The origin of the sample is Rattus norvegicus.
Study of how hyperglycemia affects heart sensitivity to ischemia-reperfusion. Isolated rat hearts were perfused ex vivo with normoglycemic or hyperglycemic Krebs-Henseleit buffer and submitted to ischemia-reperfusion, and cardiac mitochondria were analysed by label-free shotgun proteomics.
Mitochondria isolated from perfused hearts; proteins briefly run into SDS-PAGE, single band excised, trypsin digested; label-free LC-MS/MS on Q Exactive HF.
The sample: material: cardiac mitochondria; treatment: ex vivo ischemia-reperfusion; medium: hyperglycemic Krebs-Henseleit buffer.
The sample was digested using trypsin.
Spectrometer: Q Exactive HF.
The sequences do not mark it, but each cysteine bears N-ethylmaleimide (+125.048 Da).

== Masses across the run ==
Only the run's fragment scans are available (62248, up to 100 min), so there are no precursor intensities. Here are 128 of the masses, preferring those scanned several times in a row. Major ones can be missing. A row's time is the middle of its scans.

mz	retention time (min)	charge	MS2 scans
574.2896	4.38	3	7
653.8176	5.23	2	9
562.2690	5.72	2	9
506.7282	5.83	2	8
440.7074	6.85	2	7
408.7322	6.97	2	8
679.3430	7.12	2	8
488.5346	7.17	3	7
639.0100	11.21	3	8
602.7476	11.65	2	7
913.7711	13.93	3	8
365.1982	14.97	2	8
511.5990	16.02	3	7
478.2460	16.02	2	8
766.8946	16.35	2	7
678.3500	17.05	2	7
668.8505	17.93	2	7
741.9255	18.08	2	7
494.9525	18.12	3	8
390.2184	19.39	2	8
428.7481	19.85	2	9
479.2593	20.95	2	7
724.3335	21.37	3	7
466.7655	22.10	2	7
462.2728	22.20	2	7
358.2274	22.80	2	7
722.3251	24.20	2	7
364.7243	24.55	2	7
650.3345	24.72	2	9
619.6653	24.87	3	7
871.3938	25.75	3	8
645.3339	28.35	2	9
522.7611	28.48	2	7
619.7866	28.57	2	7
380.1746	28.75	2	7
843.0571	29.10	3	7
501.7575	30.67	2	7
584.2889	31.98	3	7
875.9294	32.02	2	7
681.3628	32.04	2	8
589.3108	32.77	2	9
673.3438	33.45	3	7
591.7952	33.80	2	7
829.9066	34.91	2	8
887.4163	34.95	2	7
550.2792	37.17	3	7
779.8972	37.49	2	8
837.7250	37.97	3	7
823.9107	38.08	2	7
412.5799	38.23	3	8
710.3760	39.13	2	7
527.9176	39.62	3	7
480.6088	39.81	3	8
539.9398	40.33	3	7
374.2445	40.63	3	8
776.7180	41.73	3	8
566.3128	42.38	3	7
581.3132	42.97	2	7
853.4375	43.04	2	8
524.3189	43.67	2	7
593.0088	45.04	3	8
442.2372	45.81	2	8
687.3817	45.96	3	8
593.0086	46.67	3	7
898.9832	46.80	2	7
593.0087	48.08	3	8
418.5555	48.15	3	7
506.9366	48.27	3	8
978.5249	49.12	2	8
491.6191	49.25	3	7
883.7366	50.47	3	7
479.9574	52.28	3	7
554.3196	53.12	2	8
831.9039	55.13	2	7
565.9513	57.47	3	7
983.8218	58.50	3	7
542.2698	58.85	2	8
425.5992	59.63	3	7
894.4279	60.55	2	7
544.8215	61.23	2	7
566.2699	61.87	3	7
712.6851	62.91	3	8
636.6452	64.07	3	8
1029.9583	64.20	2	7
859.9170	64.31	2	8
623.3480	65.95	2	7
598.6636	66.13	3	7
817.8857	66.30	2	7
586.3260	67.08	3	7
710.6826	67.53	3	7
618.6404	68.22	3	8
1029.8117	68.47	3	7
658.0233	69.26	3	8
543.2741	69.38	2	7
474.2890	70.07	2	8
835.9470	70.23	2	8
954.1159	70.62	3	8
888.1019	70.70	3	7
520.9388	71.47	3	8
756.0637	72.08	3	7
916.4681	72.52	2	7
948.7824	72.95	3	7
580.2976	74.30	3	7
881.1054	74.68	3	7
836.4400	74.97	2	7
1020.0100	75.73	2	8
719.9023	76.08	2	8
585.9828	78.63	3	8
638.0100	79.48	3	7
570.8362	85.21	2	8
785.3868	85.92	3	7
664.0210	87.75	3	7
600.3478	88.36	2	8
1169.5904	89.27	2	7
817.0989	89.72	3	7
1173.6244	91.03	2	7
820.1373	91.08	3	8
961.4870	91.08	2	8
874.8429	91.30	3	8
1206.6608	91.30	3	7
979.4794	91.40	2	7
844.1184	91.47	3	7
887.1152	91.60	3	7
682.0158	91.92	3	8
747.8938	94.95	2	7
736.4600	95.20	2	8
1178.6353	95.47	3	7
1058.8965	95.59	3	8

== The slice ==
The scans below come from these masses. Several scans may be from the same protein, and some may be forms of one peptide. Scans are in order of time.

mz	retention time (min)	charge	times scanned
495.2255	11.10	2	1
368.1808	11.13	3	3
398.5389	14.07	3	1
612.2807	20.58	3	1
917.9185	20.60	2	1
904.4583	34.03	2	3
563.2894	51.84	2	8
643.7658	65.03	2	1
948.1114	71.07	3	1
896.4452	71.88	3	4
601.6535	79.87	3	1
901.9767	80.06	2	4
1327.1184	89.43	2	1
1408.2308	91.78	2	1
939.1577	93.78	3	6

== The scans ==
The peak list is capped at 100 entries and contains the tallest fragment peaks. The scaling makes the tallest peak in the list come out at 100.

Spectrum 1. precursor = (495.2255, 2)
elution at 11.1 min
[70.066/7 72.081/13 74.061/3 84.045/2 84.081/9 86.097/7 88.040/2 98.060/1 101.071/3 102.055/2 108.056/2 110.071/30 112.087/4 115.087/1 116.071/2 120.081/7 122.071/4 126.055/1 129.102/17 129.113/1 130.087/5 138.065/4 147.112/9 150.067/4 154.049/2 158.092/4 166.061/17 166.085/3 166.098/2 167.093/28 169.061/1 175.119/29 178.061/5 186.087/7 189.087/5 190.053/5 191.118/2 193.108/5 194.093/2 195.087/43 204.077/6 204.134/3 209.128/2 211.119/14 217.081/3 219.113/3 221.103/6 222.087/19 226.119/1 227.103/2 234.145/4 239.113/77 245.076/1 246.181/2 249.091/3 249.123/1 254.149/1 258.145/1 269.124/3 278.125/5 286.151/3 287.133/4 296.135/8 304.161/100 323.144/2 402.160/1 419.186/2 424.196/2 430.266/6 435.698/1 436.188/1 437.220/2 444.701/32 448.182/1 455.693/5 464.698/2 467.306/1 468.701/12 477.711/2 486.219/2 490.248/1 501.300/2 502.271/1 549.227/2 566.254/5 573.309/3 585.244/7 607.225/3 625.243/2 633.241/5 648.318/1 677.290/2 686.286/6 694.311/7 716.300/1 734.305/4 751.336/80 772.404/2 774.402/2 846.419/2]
Peaks accounted for:
y1 +R 175.119
y2 +E 304.161
y3 +D 419.186
y4 +F 566.254
y5 +Q 694.311
y6 +G 751.336
y7 2+ +H 444.701
b2 +TH 239.113
b3 +G 296.135
b4 +Q 424.196
b6 +FD 686.286
y1-NH3 158.092
y2-H2O 286.151
y2-NH3 287.133
y3-NH3 402.160
y4-NH3 549.227
y5-NH3 677.290
y6-NH3 734.305
y7-H2O 2+ 435.698
y7-NH3 2+ 436.188
b2-H2O 221.103
b3-H2O 278.125
a1 74.061
a2 211.119
prec-H2O 2+ 486.219
internal-HG-CO 167.093
internal-GQ 186.087
internal-HG 195.087
internal-DE-CO 217.081
internal-DE 245.076
internal-HGQ 323.144
internal-GQFD 448.182
imm. E-H2O 84.045
imm. D 88.040
imm. Q 101.071
imm. E 102.055
imm. H 110.071
imm. R-NH3 112.087
imm. F 120.081
imm. R 129.113
Assignment: THGQFDER [99%]
From: Creatine kinase S-type, mitochondrial (Ckmt2, P09605)

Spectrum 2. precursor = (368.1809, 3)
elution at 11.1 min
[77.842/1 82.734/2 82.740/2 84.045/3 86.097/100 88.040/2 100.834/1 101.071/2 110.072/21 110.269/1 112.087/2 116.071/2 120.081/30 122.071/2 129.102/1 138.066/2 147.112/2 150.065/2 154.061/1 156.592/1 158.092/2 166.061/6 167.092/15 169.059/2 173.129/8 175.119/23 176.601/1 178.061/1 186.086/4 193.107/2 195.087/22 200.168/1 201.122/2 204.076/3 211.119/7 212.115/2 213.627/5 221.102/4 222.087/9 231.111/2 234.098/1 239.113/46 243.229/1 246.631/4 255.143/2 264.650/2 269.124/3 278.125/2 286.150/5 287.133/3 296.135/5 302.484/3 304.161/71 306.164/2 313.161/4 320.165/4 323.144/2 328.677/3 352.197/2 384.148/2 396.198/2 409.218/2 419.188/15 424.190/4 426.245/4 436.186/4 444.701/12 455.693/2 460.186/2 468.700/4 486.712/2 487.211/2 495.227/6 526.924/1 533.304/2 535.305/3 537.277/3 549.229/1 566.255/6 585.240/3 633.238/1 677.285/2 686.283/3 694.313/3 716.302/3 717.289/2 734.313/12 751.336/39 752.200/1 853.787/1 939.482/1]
Compared with scan 1, this peptide measures about 113.08 Da heavier. The peaks in common include scan 1's y1, y2, y3, y4, y5, y6 and y7 2+. Shifted by that mass: scan 1's b2 to 352.197 (b3 here), b3 to 409.218 (b4 here), b4 to 537.277 (b5 here).
Peaks accounted for:
y1 +R 175.119
y2 +E 304.161
y3 +D 419.188
y4 +F 566.255
y5 +Q 694.313
y6 +G 751.336
y7 2+ +H 444.701
y8 2+ +T 495.227
b3 +ITH 352.197
b3 2+ 176.601
b4 +G 409.218
b5 +Q 537.277
y1-NH3 158.092
y2-H2O 286.150
y2-NH3 287.133
y4-NH3 549.229
y5-NH3 677.285
y6-NH3 734.313
y7-NH3 2+ 436.186
y8-NH3 2+ 486.712
internal-HG-CO 167.092
internal-GQ 186.086
internal-HG 195.087
internal-TH-CO 211.119
internal-TH-H2O 221.102
internal-TH 239.113
internal-THG-H2O 278.125
internal-THG 296.135
internal-HGQ 323.144
internal-THGQ 424.190
imm. E-H2O 84.045
imm. L/I 86.097
imm. D 88.040
imm. Q 101.071
imm. H 110.072
imm. R-NH3 112.087
imm. F 120.081
Assignment: ITHGQFDER [99%]
From: Creatine kinase S-type, mitochondrial (Ckmt2, P09605)

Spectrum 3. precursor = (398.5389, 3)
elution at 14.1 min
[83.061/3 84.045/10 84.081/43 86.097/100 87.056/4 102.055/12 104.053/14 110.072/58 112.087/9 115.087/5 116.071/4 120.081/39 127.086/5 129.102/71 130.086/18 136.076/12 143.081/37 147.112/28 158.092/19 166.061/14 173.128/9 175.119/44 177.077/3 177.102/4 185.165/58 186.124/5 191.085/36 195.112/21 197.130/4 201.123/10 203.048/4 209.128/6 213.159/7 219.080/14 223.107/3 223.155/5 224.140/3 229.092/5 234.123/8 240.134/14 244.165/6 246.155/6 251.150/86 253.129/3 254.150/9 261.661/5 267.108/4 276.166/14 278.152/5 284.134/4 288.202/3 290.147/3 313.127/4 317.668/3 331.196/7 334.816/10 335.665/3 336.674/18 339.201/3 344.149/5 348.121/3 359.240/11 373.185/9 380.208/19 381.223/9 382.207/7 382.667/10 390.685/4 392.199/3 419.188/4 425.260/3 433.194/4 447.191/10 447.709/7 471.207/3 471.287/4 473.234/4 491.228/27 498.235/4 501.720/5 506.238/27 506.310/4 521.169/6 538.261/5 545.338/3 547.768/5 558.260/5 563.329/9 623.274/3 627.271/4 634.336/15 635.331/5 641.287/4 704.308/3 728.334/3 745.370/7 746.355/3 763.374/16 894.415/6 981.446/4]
Peaks accounted for:
y1 +K 147.112
y2 +M 278.152
y3 +N 392.199
y5 +GG 506.238
y6 +K 634.336
y6 2+ 317.668
y7 +E 763.374
y8 +M 894.415
y8 2+ 447.709
y9 +S 981.446
y9 2+ 491.228
y10 2+ +I 547.768
b2 +VI 213.159
y1-H2O 129.102
y1-NH3 130.086
y7-H2O 745.370
y7-NH3 746.355
y7-H2O 2+ 373.185
a2 185.165
internal-GGN 229.092
internal-SME 348.121
imm. E-H2O 84.045
imm. K-NH3 84.081
imm. L/I 86.097
imm. N 87.056
imm. E 102.055
imm. M 104.053
Assignment: VISMEKGGNMK [99%]
From: Creatine kinase S-type, mitochondrial (Ckmt2, P09605) (or a close relative)

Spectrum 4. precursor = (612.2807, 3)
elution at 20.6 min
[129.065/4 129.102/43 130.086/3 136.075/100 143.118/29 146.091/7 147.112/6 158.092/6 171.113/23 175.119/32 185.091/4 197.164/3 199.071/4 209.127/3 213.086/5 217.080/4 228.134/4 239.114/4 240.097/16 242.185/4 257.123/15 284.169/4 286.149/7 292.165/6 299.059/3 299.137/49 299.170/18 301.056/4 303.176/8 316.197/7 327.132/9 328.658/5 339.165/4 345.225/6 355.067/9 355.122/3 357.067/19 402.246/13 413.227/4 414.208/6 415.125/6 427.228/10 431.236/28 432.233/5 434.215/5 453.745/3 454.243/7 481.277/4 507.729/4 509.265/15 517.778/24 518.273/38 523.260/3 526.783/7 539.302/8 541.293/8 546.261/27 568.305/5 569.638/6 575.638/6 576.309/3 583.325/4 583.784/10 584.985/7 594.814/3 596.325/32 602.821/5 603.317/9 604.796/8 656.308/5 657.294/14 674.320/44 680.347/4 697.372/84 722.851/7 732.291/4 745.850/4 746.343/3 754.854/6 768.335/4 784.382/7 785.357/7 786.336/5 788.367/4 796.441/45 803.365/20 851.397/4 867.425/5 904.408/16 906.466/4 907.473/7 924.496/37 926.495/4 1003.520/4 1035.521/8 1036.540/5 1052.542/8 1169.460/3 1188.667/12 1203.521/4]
Peaks accounted for:
y1 +R 175.119
y2 +Q 303.176
y3 +Q 431.236
y4 +D 546.261
y5 +Q 674.320
y6 +E 803.365
y7 +T 904.408
y12 2+ 754.854
b2 +YY 327.132
b4 +KL 568.305
b6 +SE 784.382
y1-NH3 158.092
y2-NH3 286.149
y3-H2O 413.227
y3-NH3 414.208
y5-H2O 656.308
y5-NH3 657.294
y5-H2O 2+ 328.658
y6-H2O 785.357
y6-NH3 786.336
y10-CH4SO 1203.521
y12-CH4SO 2+ 722.851
y12-H2O 2+ 745.850
y12-NH3 2+ 746.343
b7-CH4SO 867.425
b8-H2O 2+ 507.729
a2 299.137
a3 427.228
imm. Y 136.075
Assignment: YYKLSEM(+15.99)TEQDQQR [99%]
From: Creatine kinase S-type, mitochondrial (Ckmt2, P09605)
Probably mixed in: GLQQVTGHGGLR/2 at m/z 611.84, with b2 171.113, b3 299.170, y3 345.225, y4 402.246, y5 539.302, y6 596.325, y7 697.372, y8 796.441, y9 924.496

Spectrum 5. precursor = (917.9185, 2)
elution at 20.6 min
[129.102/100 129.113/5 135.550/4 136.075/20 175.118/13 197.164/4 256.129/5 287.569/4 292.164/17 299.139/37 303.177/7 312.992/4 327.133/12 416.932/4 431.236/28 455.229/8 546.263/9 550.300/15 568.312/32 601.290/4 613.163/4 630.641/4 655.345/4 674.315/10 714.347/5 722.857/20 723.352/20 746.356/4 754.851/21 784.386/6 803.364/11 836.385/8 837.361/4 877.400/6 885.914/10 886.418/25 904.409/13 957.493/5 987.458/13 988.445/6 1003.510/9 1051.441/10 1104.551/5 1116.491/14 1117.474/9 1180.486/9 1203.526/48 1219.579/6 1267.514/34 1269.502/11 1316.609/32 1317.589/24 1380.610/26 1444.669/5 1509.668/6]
Same neutral mass as scan 4, at another charge and at about the same time. Shared peaks include that scan's y1, y2, y3, y4, y5, y6, y7 and y12 2+.
Peaks accounted for:
y1 +R 175.118
y2 +Q 303.177
y3 +Q 431.236
y4 +D 546.263
y5 +Q 674.315
y6 +E 803.364
y7 +T 904.409
y8 +M(+15.99) 1051.441
y9 +E 1180.486
y10 +S 1267.514
y11 +L 1380.610
y12 2+ +K 754.851
y13 2+ +Y 836.385
b2 +YY 327.133
b3 +K 455.229
b4 +L 568.312
b5 +S 655.345
b6 +E 784.386
y9-CH4SO 1116.491
y10-CH4SO 1203.526
y11-CH4SO 1316.609
y12-CH4SO 2+ 722.857
b4-H2O 550.300
a2 299.139
prec-CH4SO 2+ 885.914
internal-YK 292.164
imm. R 129.113
imm. Y 136.075
y12-CH4SO 2+ M+1 723.352
Assignment: YYKLSEM(+15.99)TEQDQQR [99%]
From: Creatine kinase S-type, mitochondrial (Ckmt2, P09605)

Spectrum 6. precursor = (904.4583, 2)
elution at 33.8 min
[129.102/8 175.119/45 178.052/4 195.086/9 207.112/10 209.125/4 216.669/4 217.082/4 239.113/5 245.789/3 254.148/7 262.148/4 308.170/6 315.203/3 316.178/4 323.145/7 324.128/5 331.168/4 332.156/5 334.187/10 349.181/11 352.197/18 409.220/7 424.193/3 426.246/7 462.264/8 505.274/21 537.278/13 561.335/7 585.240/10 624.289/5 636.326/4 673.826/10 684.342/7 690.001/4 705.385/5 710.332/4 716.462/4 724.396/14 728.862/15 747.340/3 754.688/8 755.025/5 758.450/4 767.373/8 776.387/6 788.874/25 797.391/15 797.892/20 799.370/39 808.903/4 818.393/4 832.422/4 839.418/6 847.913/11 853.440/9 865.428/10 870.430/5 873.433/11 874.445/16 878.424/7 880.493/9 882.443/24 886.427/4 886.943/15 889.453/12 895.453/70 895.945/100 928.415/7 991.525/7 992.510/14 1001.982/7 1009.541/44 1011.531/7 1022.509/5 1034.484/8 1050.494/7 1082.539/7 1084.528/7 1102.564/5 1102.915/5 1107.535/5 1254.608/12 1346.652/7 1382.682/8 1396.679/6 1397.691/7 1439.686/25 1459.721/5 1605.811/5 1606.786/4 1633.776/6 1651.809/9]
Compared with scan 2, the neutral mass is about 705.38 Da heavier. The peaks in common include scan 2's b3, b4, b5 and y1. Moved by the same mass, divided by the ion's charge: that scan's y2 to 1009.541 (y8 here), y7 2+ to 797.391 (y13 2+ here), y8 2+ to 847.913 (y14 2+ here).
Peaks accounted for:
y1 +R 175.119
y2 +S 262.148
y3 +S 349.181
y4 +L 462.264
y5 +V 561.335
y6 +Y 724.396
y7 +R 880.493
y8 +E 1009.541
y8 2+ 505.274
y10 2+ +FD 636.326
y12 2+ +GQ 728.862
y13 2+ +H 797.391
y14 2+ +T 847.913
b3 +ITH 352.197
b4 +G 409.220
b5 +Q 537.278
b6 +F 684.342
b7 +D 799.370
b8 +E 928.415
b9 +R 1084.528
b10 2+ +Y 624.289
b11 +V 1346.652
b11 2+ 673.826
b12 +L 1459.721
b14 +SS 1633.776
y3-H2O 331.168
y3-NH3 332.156
y8-H2O 991.525
y8-NH3 992.510
y9-NH3 1107.535
y10-NH3 1254.608
y11-NH3 1382.682
y12-NH3 1439.686
y13-NH3 2+ 788.874
b3-H2O 334.187
prec-H2O 2+ 895.453
prec-NH3 2+ 895.945
internal-HG 195.086
internal-TH 239.113
internal-HGQ 323.145
internal-THGQ 424.193
y13 2+ M+1 797.892
Assignment: ITHGQFDERYVLSSR [99%]
From: Creatine kinase S-type, mitochondrial (Ckmt2, P09605)

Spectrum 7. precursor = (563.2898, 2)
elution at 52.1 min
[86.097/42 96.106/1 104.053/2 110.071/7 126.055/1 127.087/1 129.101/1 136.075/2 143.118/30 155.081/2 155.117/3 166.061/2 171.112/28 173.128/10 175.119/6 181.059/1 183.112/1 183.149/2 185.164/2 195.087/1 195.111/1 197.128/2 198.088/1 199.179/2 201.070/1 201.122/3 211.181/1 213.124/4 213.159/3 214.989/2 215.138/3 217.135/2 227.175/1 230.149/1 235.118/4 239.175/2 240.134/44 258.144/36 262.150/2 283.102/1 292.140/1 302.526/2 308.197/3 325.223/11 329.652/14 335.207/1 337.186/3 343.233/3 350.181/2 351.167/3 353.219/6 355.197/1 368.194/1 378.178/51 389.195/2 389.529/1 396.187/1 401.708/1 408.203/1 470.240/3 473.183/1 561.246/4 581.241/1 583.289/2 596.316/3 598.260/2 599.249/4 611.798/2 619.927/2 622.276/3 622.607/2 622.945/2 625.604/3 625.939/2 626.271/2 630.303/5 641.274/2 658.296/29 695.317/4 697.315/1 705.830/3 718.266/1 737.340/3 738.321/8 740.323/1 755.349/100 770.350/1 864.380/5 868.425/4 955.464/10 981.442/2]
Peaks accounted for:
y1 +R 175.119
y2 +S 262.150
y4 +AC 561.246
y5 +P 658.296
y5 2+ 329.652
y6 +P 755.349
y6 2+ 378.178
y7 +L 868.425
y8 +S 955.464
b2 +GL 171.112
b3 +S 258.144
y3-NH3 473.183
y5-NH3 641.274
y6-H2O 737.340
y6-NH3 738.321
b3-H2O 240.134
b4-H2O 353.219
a2 143.118
a3 230.149
internal-LS-CO 173.128
internal-LS-H2O 183.112
internal-PP 195.111
internal-LS 201.122
internal-LPP 308.197
internal-PPACS 581.241
imm. L/I 86.097
Assignment: GLSLPPACSR [99%]
From: Creatine kinase S-type, mitochondrial (Ckmt2, P09605)

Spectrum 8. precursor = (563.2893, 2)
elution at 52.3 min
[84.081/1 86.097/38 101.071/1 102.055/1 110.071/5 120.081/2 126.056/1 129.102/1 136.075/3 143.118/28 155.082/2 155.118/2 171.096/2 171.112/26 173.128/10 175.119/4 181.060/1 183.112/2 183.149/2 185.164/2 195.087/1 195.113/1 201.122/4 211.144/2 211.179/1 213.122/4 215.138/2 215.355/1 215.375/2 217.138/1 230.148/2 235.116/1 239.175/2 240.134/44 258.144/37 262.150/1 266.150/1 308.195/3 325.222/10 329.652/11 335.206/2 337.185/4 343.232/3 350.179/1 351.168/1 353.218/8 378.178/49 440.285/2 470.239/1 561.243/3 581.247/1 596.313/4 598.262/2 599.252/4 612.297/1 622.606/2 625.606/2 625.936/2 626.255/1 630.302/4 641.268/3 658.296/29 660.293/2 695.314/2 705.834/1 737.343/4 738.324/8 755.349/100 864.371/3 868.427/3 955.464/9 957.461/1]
Same precursor as scan 7 and at about the same time. Shared peaks include scan 7's y2, y4, y5, y5 2+, y6, y6 2+, y7 and y8.
Peaks accounted for:
y1 +R 175.119
y2 +S 262.150
y4 +AC 561.243
y5 +P 658.296
y5 2+ 329.652
y6 +P 755.349
y6 2+ 378.178
y7 +L 868.427
y8 +S 955.464
b2 +GL 171.112
b3 +S 258.144
y5-NH3 641.268
y6-H2O 737.343
y6-NH3 738.324
b3-H2O 240.134
b4-H2O 353.218
a2 143.118
a3 230.148
internal-LS-CO 173.128
internal-LS-H2O 183.112
internal-LP-CO 183.149
internal-PP 195.113
internal-LS 201.122
internal-LP 211.144
internal-PPA 266.150
internal-LPP 308.195
imm. L/I 86.097
Assignment: GLSLPPACSR [99%]
From: Creatine kinase S-type, mitochondrial (Ckmt2, P09605)

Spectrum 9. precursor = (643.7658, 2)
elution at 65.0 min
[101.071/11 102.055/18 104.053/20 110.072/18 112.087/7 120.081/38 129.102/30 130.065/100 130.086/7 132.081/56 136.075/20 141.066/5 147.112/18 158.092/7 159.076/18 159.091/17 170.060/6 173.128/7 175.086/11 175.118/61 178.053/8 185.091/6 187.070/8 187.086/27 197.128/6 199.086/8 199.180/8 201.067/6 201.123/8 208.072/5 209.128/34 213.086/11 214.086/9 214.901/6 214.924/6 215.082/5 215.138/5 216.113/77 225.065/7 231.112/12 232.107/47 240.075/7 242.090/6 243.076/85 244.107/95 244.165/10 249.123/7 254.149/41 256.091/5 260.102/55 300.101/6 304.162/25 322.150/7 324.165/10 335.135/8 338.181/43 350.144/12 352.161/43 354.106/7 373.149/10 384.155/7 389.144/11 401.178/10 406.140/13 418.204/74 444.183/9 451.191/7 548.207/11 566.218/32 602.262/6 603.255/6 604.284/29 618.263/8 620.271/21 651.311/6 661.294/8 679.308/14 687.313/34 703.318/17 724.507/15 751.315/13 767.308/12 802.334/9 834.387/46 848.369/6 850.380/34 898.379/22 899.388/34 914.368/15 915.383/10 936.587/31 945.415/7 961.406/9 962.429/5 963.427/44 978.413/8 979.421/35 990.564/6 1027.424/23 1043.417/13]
Peaks accounted for:
y1 +R 175.118
y2 +E 304.162
y3 +N 418.204
y4 +W 604.284
y5 +M(+31.99) 767.308
y5 2+ 384.155
y6 +F 914.368
y7 +E 1043.417
b2 +GW 244.107
b3 +E 373.149
y1-NH3 158.092
y3-NH3 401.178
a2 216.113
imm. E 102.055
imm. M 104.053
imm. R-NH3 112.087
imm. F 120.081
imm. W 159.091
Assignment: GWEFM(+31.99)WNER [85%]
From: Creatine kinase S-type, mitochondrial (Ckmt2, P09605) (or a close relative)

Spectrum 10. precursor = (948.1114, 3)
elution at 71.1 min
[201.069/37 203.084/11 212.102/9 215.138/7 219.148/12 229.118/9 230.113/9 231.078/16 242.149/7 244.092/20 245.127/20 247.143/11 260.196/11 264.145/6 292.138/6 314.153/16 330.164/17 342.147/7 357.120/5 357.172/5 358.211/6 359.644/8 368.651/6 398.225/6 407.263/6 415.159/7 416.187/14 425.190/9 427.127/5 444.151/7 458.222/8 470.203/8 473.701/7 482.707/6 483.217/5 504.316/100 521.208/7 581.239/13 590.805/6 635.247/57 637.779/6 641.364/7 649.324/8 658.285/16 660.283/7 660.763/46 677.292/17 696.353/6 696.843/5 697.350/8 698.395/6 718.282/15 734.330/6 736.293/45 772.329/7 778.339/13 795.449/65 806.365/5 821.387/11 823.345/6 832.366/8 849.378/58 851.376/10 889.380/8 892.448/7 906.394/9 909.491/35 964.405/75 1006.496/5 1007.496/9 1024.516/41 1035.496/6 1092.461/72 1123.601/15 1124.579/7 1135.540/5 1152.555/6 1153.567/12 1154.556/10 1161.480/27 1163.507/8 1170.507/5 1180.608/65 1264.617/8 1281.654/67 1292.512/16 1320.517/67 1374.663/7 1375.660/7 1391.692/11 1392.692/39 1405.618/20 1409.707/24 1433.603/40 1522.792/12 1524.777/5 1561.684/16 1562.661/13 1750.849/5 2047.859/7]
Peaks accounted for:
y2 +IK 260.196
y3 +F 407.263
y4 +P 504.316
y6 +GH 698.395
y7 +P 795.449
y7 2+ 398.225
y8 +N 909.491
y9 +D 1024.516
y11 +GV 1180.608
y11 2+ 590.805
y12 +T 1281.654
y13 +Q 1409.707
y14 +I 1522.792
y15 +C 1750.849
b2 +M(+15.99)T(-18.01) 231.078
b4 +PS 415.159
b6 +GY 635.247
b7 +T 736.293
b8 +L 849.378
b9 +D 964.405
b10 +Q 1092.461
b11 +C 1320.517
b12 +I 1433.603
b18 2047.859
y9-NH3 1007.496
y12-NH3 1264.617
y13-H2O 1391.692
y13-NH3 1392.692
y13-H2O 2+ 696.353
y13-NH3 2+ 696.843
b7-H2O 718.282
b21-NH3 2+ 1161.480
a2 203.084
a8 821.387
internal-NP 212.102
internal-TL 215.138
internal-LD 229.118
internal-QT 230.113
internal-IQ 242.149
internal-DQ 244.092
internal-PF 245.127
internal-PGH 292.138
internal-CI-CO 314.153
internal-TLD 330.164
internal-CI 342.147
internal-QC 357.120
internal-PFI 358.211
internal-TLDQ 458.222
internal-QCI 470.203
y13-NH3 2+ M+1 697.350
Assignment: M(+15.99)T(-18.01)PSGYTLDQCIQTGVDNPGHPFIK [65%]; else M(+15.99)TPSGYT(-18.01)LDQCIQTGVDNPGHPFIK [10%]; else M(+15.99)TPS(-18.01)GYTLDQCIQTGVDNPGHPFIK [10%]
Positional isomers that this scan does not fully resolve.
From: Creatine kinase S-type, mitochondrial (Ckmt2, P09605)

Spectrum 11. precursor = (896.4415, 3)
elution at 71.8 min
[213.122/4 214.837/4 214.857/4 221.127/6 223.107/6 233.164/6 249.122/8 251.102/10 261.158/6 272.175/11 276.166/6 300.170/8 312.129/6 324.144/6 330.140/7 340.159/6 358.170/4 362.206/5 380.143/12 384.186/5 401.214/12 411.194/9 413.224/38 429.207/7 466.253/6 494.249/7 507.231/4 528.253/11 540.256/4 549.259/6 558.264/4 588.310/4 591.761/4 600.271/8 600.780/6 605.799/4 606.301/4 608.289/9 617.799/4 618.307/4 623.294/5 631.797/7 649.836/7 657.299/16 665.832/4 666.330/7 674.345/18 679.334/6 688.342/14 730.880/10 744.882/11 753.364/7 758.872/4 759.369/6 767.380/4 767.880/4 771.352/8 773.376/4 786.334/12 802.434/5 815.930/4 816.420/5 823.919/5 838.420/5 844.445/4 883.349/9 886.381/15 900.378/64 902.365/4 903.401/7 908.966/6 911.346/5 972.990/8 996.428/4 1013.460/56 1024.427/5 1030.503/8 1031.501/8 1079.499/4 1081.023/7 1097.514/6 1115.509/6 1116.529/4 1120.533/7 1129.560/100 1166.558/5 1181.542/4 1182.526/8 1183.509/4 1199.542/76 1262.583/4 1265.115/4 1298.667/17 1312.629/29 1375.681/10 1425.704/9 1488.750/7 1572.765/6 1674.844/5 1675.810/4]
Peaks accounted for:
y2 +TR 276.166
y3 +H 413.224
y4 +D 528.253
y5 +E 657.299
y6 +E 786.334
y7 +N 900.378
y8 +I 1013.460
y8 2+ 507.231
y9 +W 1199.542
y9 2+ 600.271
y10 +I 1312.629
y11 +L 1425.704
y12 +F 1572.765
y17 2+ 1097.514
b4 494.249
b5 +N 608.289
b6 +Y 771.352
b7 +D 886.381
b9 +KT 1115.509
b9 2+ 558.264
b10 +F 1262.583
b10 2+ 631.797
b11 +L 1375.681
b11 2+ 688.342
b12 +I 1488.750
b12 2+ 744.882
b13 +W 1674.844
y7-NH3 883.349
y8-NH3 996.428
y9-H2O 1181.542
y9-NH3 1182.526
y9-NH3 2+ 591.761
y16-H2O 2+ 1031.501
b9-H2O 2+ 549.259
b10-NH3 2+ 623.294
b11-H2O 2+ 679.334
a4 466.253
internal-TF-CO 221.127
internal-FL-CO 233.164
internal-TF 249.122
internal-FL 261.158
internal-IW-CO 272.175
internal-IW 300.170
internal-WH 324.144
internal-TFL 362.206
Assignment: GIWHNYDKTFLIWINEEDHTR [99%]
From: Creatine kinase S-type, mitochondrial (Ckmt2, P09605)

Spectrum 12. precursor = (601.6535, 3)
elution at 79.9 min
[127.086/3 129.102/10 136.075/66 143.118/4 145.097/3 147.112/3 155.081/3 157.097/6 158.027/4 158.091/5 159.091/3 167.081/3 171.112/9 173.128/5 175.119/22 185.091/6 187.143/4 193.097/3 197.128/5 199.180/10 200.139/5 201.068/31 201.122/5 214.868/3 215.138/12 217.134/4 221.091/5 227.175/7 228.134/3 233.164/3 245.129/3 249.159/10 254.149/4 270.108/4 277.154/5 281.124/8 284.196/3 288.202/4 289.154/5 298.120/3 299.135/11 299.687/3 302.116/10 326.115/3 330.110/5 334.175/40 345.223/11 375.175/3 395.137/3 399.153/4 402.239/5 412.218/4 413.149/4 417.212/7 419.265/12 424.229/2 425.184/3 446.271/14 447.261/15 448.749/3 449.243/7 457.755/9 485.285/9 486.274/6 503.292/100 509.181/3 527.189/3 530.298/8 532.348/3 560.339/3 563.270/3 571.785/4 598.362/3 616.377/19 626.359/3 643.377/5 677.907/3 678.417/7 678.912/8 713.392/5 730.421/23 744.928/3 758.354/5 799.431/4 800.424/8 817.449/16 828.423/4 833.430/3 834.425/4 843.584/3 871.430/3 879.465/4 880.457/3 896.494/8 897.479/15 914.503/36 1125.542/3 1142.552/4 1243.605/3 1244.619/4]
Peaks accounted for:
y1 +R 175.119
y2 +L 288.202
y3 +G 345.223
y4 +T 446.271
y5 +G 503.292
y6 +L 616.377
y7 +N 730.421
y8 +S 817.449
y9 +P 914.503
y9 2+ 457.755
y10 +C 1142.552
y10 2+ 571.785
y11 +T 1243.605
b2 +LG 171.112
b3 +Y 334.175
b4 +I 447.261
b5 +L 560.339
y1-NH3 158.091
y5-H2O 485.285
y6-H2O 598.362
y6-H2O 2+ 299.687
y7-NH3 713.392
y8-NH3 800.424
y9-H2O 896.494
y9-NH3 897.479
y9-H2O 2+ 448.749
y9-NH3 2+ 449.243
y10-NH3 1125.542
y10-NH3 2+ 563.270
b6-H2O 643.377
b7-H2O 871.430
a2 143.118
a4 419.265
a5 532.348
internal-PS-CO 157.097
internal-PS-H2O 167.081
internal-PS 185.091
internal-LT-CO 187.143
internal-GY-CO 193.097
internal-LT-H2O 197.128
internal-IL-CO 199.180
internal-NL-CO 200.139
internal-LT 215.138
internal-GY 221.091
internal-IL 227.175
internal-NL 228.134
internal-YI-CO 249.159
internal-YI 277.154
internal-PSN-H2O 281.124
internal-CP-CO 298.120
internal-PSN 299.135
internal-TC-CO 302.116
internal-CP 326.115
internal-TC 330.110
internal-CPS-H2O 395.137
internal-PSNL 412.218
internal-CPS 413.149
internal-CPSN 527.189
imm. Y 136.075
y11 M+1 1244.619
Assignment: LGYILTCPSNLGTGLR [99%]
From: Creatine kinase S-type, mitochondrial (Ckmt2, P09605) (or a close relative)

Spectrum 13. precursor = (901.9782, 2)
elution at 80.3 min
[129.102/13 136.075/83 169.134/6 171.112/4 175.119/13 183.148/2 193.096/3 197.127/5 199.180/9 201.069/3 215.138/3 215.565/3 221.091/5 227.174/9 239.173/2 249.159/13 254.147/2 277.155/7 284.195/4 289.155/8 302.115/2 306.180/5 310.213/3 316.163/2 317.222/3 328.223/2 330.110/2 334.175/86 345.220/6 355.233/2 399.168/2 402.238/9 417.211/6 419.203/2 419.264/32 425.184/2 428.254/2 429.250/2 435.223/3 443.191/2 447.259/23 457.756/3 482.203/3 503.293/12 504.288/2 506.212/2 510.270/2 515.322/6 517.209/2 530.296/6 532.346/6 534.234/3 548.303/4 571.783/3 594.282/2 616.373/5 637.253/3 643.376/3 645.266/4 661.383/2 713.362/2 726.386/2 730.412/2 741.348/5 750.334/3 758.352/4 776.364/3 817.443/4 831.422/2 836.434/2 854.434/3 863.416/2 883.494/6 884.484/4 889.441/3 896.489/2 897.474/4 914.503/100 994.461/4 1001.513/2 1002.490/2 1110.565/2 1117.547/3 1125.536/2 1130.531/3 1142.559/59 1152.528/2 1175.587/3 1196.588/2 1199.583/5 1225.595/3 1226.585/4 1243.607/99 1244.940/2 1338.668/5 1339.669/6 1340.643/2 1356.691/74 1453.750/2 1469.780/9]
The same neutral mass as scan 12, at another charge and at about the same time. Shared peaks include scan 12's y6, y7, y8, y9, y9 2+, y10, y10 2+ and y11.
Peaks accounted for:
y1 +R 175.119
y3 +GL 345.220
y5 +GT 503.293
y6 +L 616.373
y7 +N 730.412
y8 +S 817.443
y9 +P 914.503
y9 2+ 457.756
y10 +C 1142.559
y10 2+ 571.783
y11 +T 1243.607
y12 +L 1356.691
y13 +I 1469.780
b2 +LG 171.112
b3 +Y 334.175
b4 +I 447.259
b6 +LT 661.383
b7 +C 889.441
y9-H2O 896.489
y9-NH3 897.474
y10-NH3 1125.536
y11-H2O 1225.595
y11-NH3 1226.585
y12-H2O 1338.668
y13-H2O 2+ 726.386
y15-H2O 2+ 836.434
b3-H2O 316.163
b4-H2O 429.250
b6-H2O 643.376
b12-H2O 1339.669
b12-NH3 1340.643
a3 306.180
a4 419.264
internal-GY-CO 193.096
internal-LT-H2O 197.127
internal-IL-CO 199.180
internal-LT 215.138
internal-GY 221.091
internal-IL 227.174
internal-YI-CO 249.159
internal-YI 277.155
internal-TC-CO 302.115
internal-ILT-H2O 310.213
internal-ILT 328.223
internal-TC 330.110
internal-LTC-H2O 425.184
internal-LTC 443.191
imm. Y 136.075
Assignment: LGYILTCPSNLGTGLR [98%]
From: Creatine kinase S-type, mitochondrial (Ckmt2, P09605) (or a close relative)

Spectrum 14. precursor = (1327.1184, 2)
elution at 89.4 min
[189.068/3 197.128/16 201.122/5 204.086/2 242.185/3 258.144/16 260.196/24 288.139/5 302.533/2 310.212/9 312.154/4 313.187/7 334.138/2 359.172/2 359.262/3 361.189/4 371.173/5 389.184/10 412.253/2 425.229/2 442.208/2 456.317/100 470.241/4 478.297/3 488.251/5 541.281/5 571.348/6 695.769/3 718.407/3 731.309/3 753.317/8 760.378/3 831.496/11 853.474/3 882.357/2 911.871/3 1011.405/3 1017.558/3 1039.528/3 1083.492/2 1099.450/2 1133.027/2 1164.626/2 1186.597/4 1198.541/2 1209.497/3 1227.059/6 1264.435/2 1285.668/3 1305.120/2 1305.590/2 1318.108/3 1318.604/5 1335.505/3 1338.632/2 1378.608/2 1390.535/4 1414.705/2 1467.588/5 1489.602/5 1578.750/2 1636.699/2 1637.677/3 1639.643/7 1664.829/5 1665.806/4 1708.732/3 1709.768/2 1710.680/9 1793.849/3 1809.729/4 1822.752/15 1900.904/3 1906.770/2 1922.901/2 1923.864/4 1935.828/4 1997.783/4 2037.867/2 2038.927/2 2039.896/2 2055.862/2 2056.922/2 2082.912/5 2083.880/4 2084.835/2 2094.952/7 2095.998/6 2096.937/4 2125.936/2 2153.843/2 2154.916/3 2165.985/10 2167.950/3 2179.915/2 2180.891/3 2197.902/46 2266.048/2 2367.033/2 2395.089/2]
Peaks accounted for:
y2 +IK 260.196
y3 +V 359.262
y4 +P 456.317
y5 +D 571.348
y6 +F 718.407
y7 +L 831.496
y9 +AD 1017.558
y10 +F 1164.626
y12 +E(+21.98)V 1414.705
y14 +SY 1664.829
y15 +E 1793.849
y16 +E 1922.901
y18 +GD 2094.952
y19 +A 2165.985
y19 2+ 1083.492
y20 2+ +V 1133.027
y21 2+ +M 1198.541
y22 2+ +G 1227.059
b2 +TV 201.122
b3 +G 258.144
b4 +M 389.184
b5 +V 488.251
b13 1390.535
b14 +V 1489.602
b15 +F 1636.699
b17 +AD 1822.752
b18 +L 1935.828
b19 +F 2082.912
b20 +D 2197.902
y2-H2O 242.185
b4-H2O 371.173
b5-H2O 470.241
b6-H2O 541.281
b20-H2O 2179.915
a4 361.189
prec-H2O 2+ 1318.108
prec-NH3 2+ 1318.604
internal-GM 189.068
internal-PV 197.128
internal-VGM 288.139
internal-PVI 310.212
internal-DPV 312.154
internal-FAD 334.138
internal-GMVA 359.172
Assignment: TVGMVAGDEESYEVFADLFDPVIK with a sodium ion in place of a proton (+21.982 Da) (unlocalised) [90%]
From: Creatine kinase S-type, mitochondrial (Ckmt2, P09605)

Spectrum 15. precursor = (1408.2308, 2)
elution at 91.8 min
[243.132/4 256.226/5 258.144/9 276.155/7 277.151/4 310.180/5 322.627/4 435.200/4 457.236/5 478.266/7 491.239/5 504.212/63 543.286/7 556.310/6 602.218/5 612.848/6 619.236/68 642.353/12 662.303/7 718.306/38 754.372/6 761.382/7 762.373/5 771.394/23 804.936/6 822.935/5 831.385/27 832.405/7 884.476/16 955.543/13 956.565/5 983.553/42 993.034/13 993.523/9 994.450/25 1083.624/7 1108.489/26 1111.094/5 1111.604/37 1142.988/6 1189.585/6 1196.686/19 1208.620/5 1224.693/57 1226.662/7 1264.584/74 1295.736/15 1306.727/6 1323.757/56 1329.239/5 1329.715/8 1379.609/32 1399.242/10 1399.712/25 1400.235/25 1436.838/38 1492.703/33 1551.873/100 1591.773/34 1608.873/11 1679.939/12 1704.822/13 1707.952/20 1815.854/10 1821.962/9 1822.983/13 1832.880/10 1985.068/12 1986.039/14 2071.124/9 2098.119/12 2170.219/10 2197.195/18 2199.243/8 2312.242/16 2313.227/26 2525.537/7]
Peaks accounted for:
y2 +EK 276.155
y3 +C 504.212
y4 +D 619.236
y5 +V 718.306
y6 +L 831.385
y7 +Y 994.450
y8 +N 1108.489
y10 +GV 1264.584
y11 +D 1379.609
y12 +I 1492.703
y13 +V 1591.773
y14 +I 1704.822
y15 +Q 1832.880
b5 543.286
b6 +V 642.353
b7 +E 771.394
b8 +L 884.476
b9 +V 983.553
b10 +Q 1111.604
b11 +I 1224.693
b12 +V 1323.757
b13 +I 1436.838
b14 +D 1551.873
b15 +G 1608.873
b15 2+ 804.936
b16 +V 1707.952
b18 +NY 1985.068
b18 2+ 993.034
b19 +L 2098.119
b20 +V 2197.195
b21 +D 2312.242
y2-H2O 258.144
y4-NH3 602.218
y15-NH3 1815.854
b3-NH3 310.180
b7-NH3 754.372
b12-NH3 1306.727
a11 1196.686
prec-H2O 2+ 1399.242
prec-NH3 2+ 1399.712
internal-EL 243.132
internal-YL 277.151
b21 M+1 2313.227
Assignment: IGRSEVELVQIVIDGVNYLVDCEK [99%]
From: Creatine kinase S-type, mitochondrial (Ckmt2, P09605)

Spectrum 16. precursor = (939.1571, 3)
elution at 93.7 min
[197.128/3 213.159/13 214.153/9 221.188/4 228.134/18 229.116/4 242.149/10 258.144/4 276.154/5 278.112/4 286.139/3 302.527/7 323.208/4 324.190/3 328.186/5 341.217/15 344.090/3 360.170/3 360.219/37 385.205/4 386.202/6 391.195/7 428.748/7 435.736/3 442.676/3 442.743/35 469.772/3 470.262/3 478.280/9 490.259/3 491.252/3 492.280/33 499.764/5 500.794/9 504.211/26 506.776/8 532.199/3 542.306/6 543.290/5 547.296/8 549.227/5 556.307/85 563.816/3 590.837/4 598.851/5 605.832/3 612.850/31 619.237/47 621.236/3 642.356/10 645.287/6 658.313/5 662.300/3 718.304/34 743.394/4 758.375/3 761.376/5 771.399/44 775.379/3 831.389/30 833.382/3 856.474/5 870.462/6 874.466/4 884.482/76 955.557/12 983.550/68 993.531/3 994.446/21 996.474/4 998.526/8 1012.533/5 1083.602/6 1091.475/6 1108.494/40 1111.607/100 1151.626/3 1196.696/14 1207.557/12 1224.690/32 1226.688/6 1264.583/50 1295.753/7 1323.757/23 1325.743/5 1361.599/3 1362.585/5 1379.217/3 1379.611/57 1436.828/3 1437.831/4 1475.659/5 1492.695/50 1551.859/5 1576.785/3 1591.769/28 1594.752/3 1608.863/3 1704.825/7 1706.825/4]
The same neutral mass as scan 15, at another charge, but 2 min later. Shared peaks include that scan's y5, y6, y7, y8, y10, y11, y12 and y13.
Peaks accounted for:
y2 +EK 276.154
y3 +C 504.211
y4 +D 619.237
y5 +V 718.304
y6 +L 831.389
y7 +Y 994.446
y8 +N 1108.494
y9 +V 1207.557
y10 +G 1264.583
y11 +D 1379.611
y12 +I 1492.695
y13 +V 1591.769
b5 543.290
b6 +V 642.356
b7 +E 771.399
b7 2+ 386.202
b8 +L 884.482
b8 2+ 442.743
b9 +V 983.550
b9 2+ 492.280
b10 +Q 1111.607
b10 2+ 556.307
b11 +I 1224.690
b11 2+ 612.850
b12 +V 1323.757
b14 +ID 1551.859
y2-H2O 258.144
y8-NH3 1091.475
y11-H2O 1361.599
y11-NH3 1362.585
y12-NH3 1475.659
a9 955.557
a11 1196.696
internal-LV 213.159
internal-QI-CO 214.153
internal-VQ 228.134
internal-EV 229.116
internal-QI 242.149
internal-NY 278.112
internal-IDG 286.139
internal-VID 328.186
internal-LVQ 341.217
internal-DC 344.090
internal-VIDG 385.205
internal-NYL 391.195
internal-ELVQ 470.262
internal-YLVD 491.252
Assignment: IGRSEVELVQIVIDGVNYLVDCEK [99%]
From: Creatine kinase S-type, mitochondrial (Ckmt2, P09605)

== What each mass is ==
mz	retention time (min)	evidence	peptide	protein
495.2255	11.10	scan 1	THGQFDER	Ckmt2
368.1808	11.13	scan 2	ITHGQFDER	Ckmt2
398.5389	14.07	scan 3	VISMEKGGNMK	Ckmt2 (or a close relative)
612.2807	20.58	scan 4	YYKLSEM(+15.99)TEQDQQR	Ckmt2
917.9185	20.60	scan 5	YYKLSEM(+15.99)TEQDQQR	Ckmt2
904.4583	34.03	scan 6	ITHGQFDERYVLSSR	Ckmt2
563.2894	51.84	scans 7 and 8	GLSLPPACSR	Ckmt2
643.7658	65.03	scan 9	GWEFM(+31.99)WNER	Ckmt2 (or a close relative)
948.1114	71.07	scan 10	M(+15.99)T(-18.01)PSGYTLDQCIQTGVDNPGHPFIK (site uncertain)	Ckmt2
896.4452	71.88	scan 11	GIWHNYDKTFLIWINEEDHTR	Ckmt2
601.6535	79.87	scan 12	LGYILTCPSNLGTGLR	Ckmt2 (or a close relative)
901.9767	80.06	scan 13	LGYILTCPSNLGTGLR	Ckmt2 (or a close relative)
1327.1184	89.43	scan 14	TVGMVAGDEESYEVFADLFDPVIK and a sodium ion in place of a proton (+21.982 Da), position not fixed by the fragments	Ckmt2
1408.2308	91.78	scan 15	IGRSEVELVQIVIDGVNYLVDCEK	Ckmt2
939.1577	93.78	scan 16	IGRSEVELVQIVIDGVNYLVDCEK	Ckmt2

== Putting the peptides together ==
- Scans 1, 2, 3, 4, 5, 6, 7, 8, 9, 10, 11, 12, 13, 14, 15 and 16: 12 peptides of Creatine kinase S-type, mitochondrial (Ckmt2, P09605). These scans cover residues 80-128, 150-164, 173-182, 207-220, 250-281, 302-326 and 376-399 of its 419 residues. 3 of the peptides could also come from a close relative.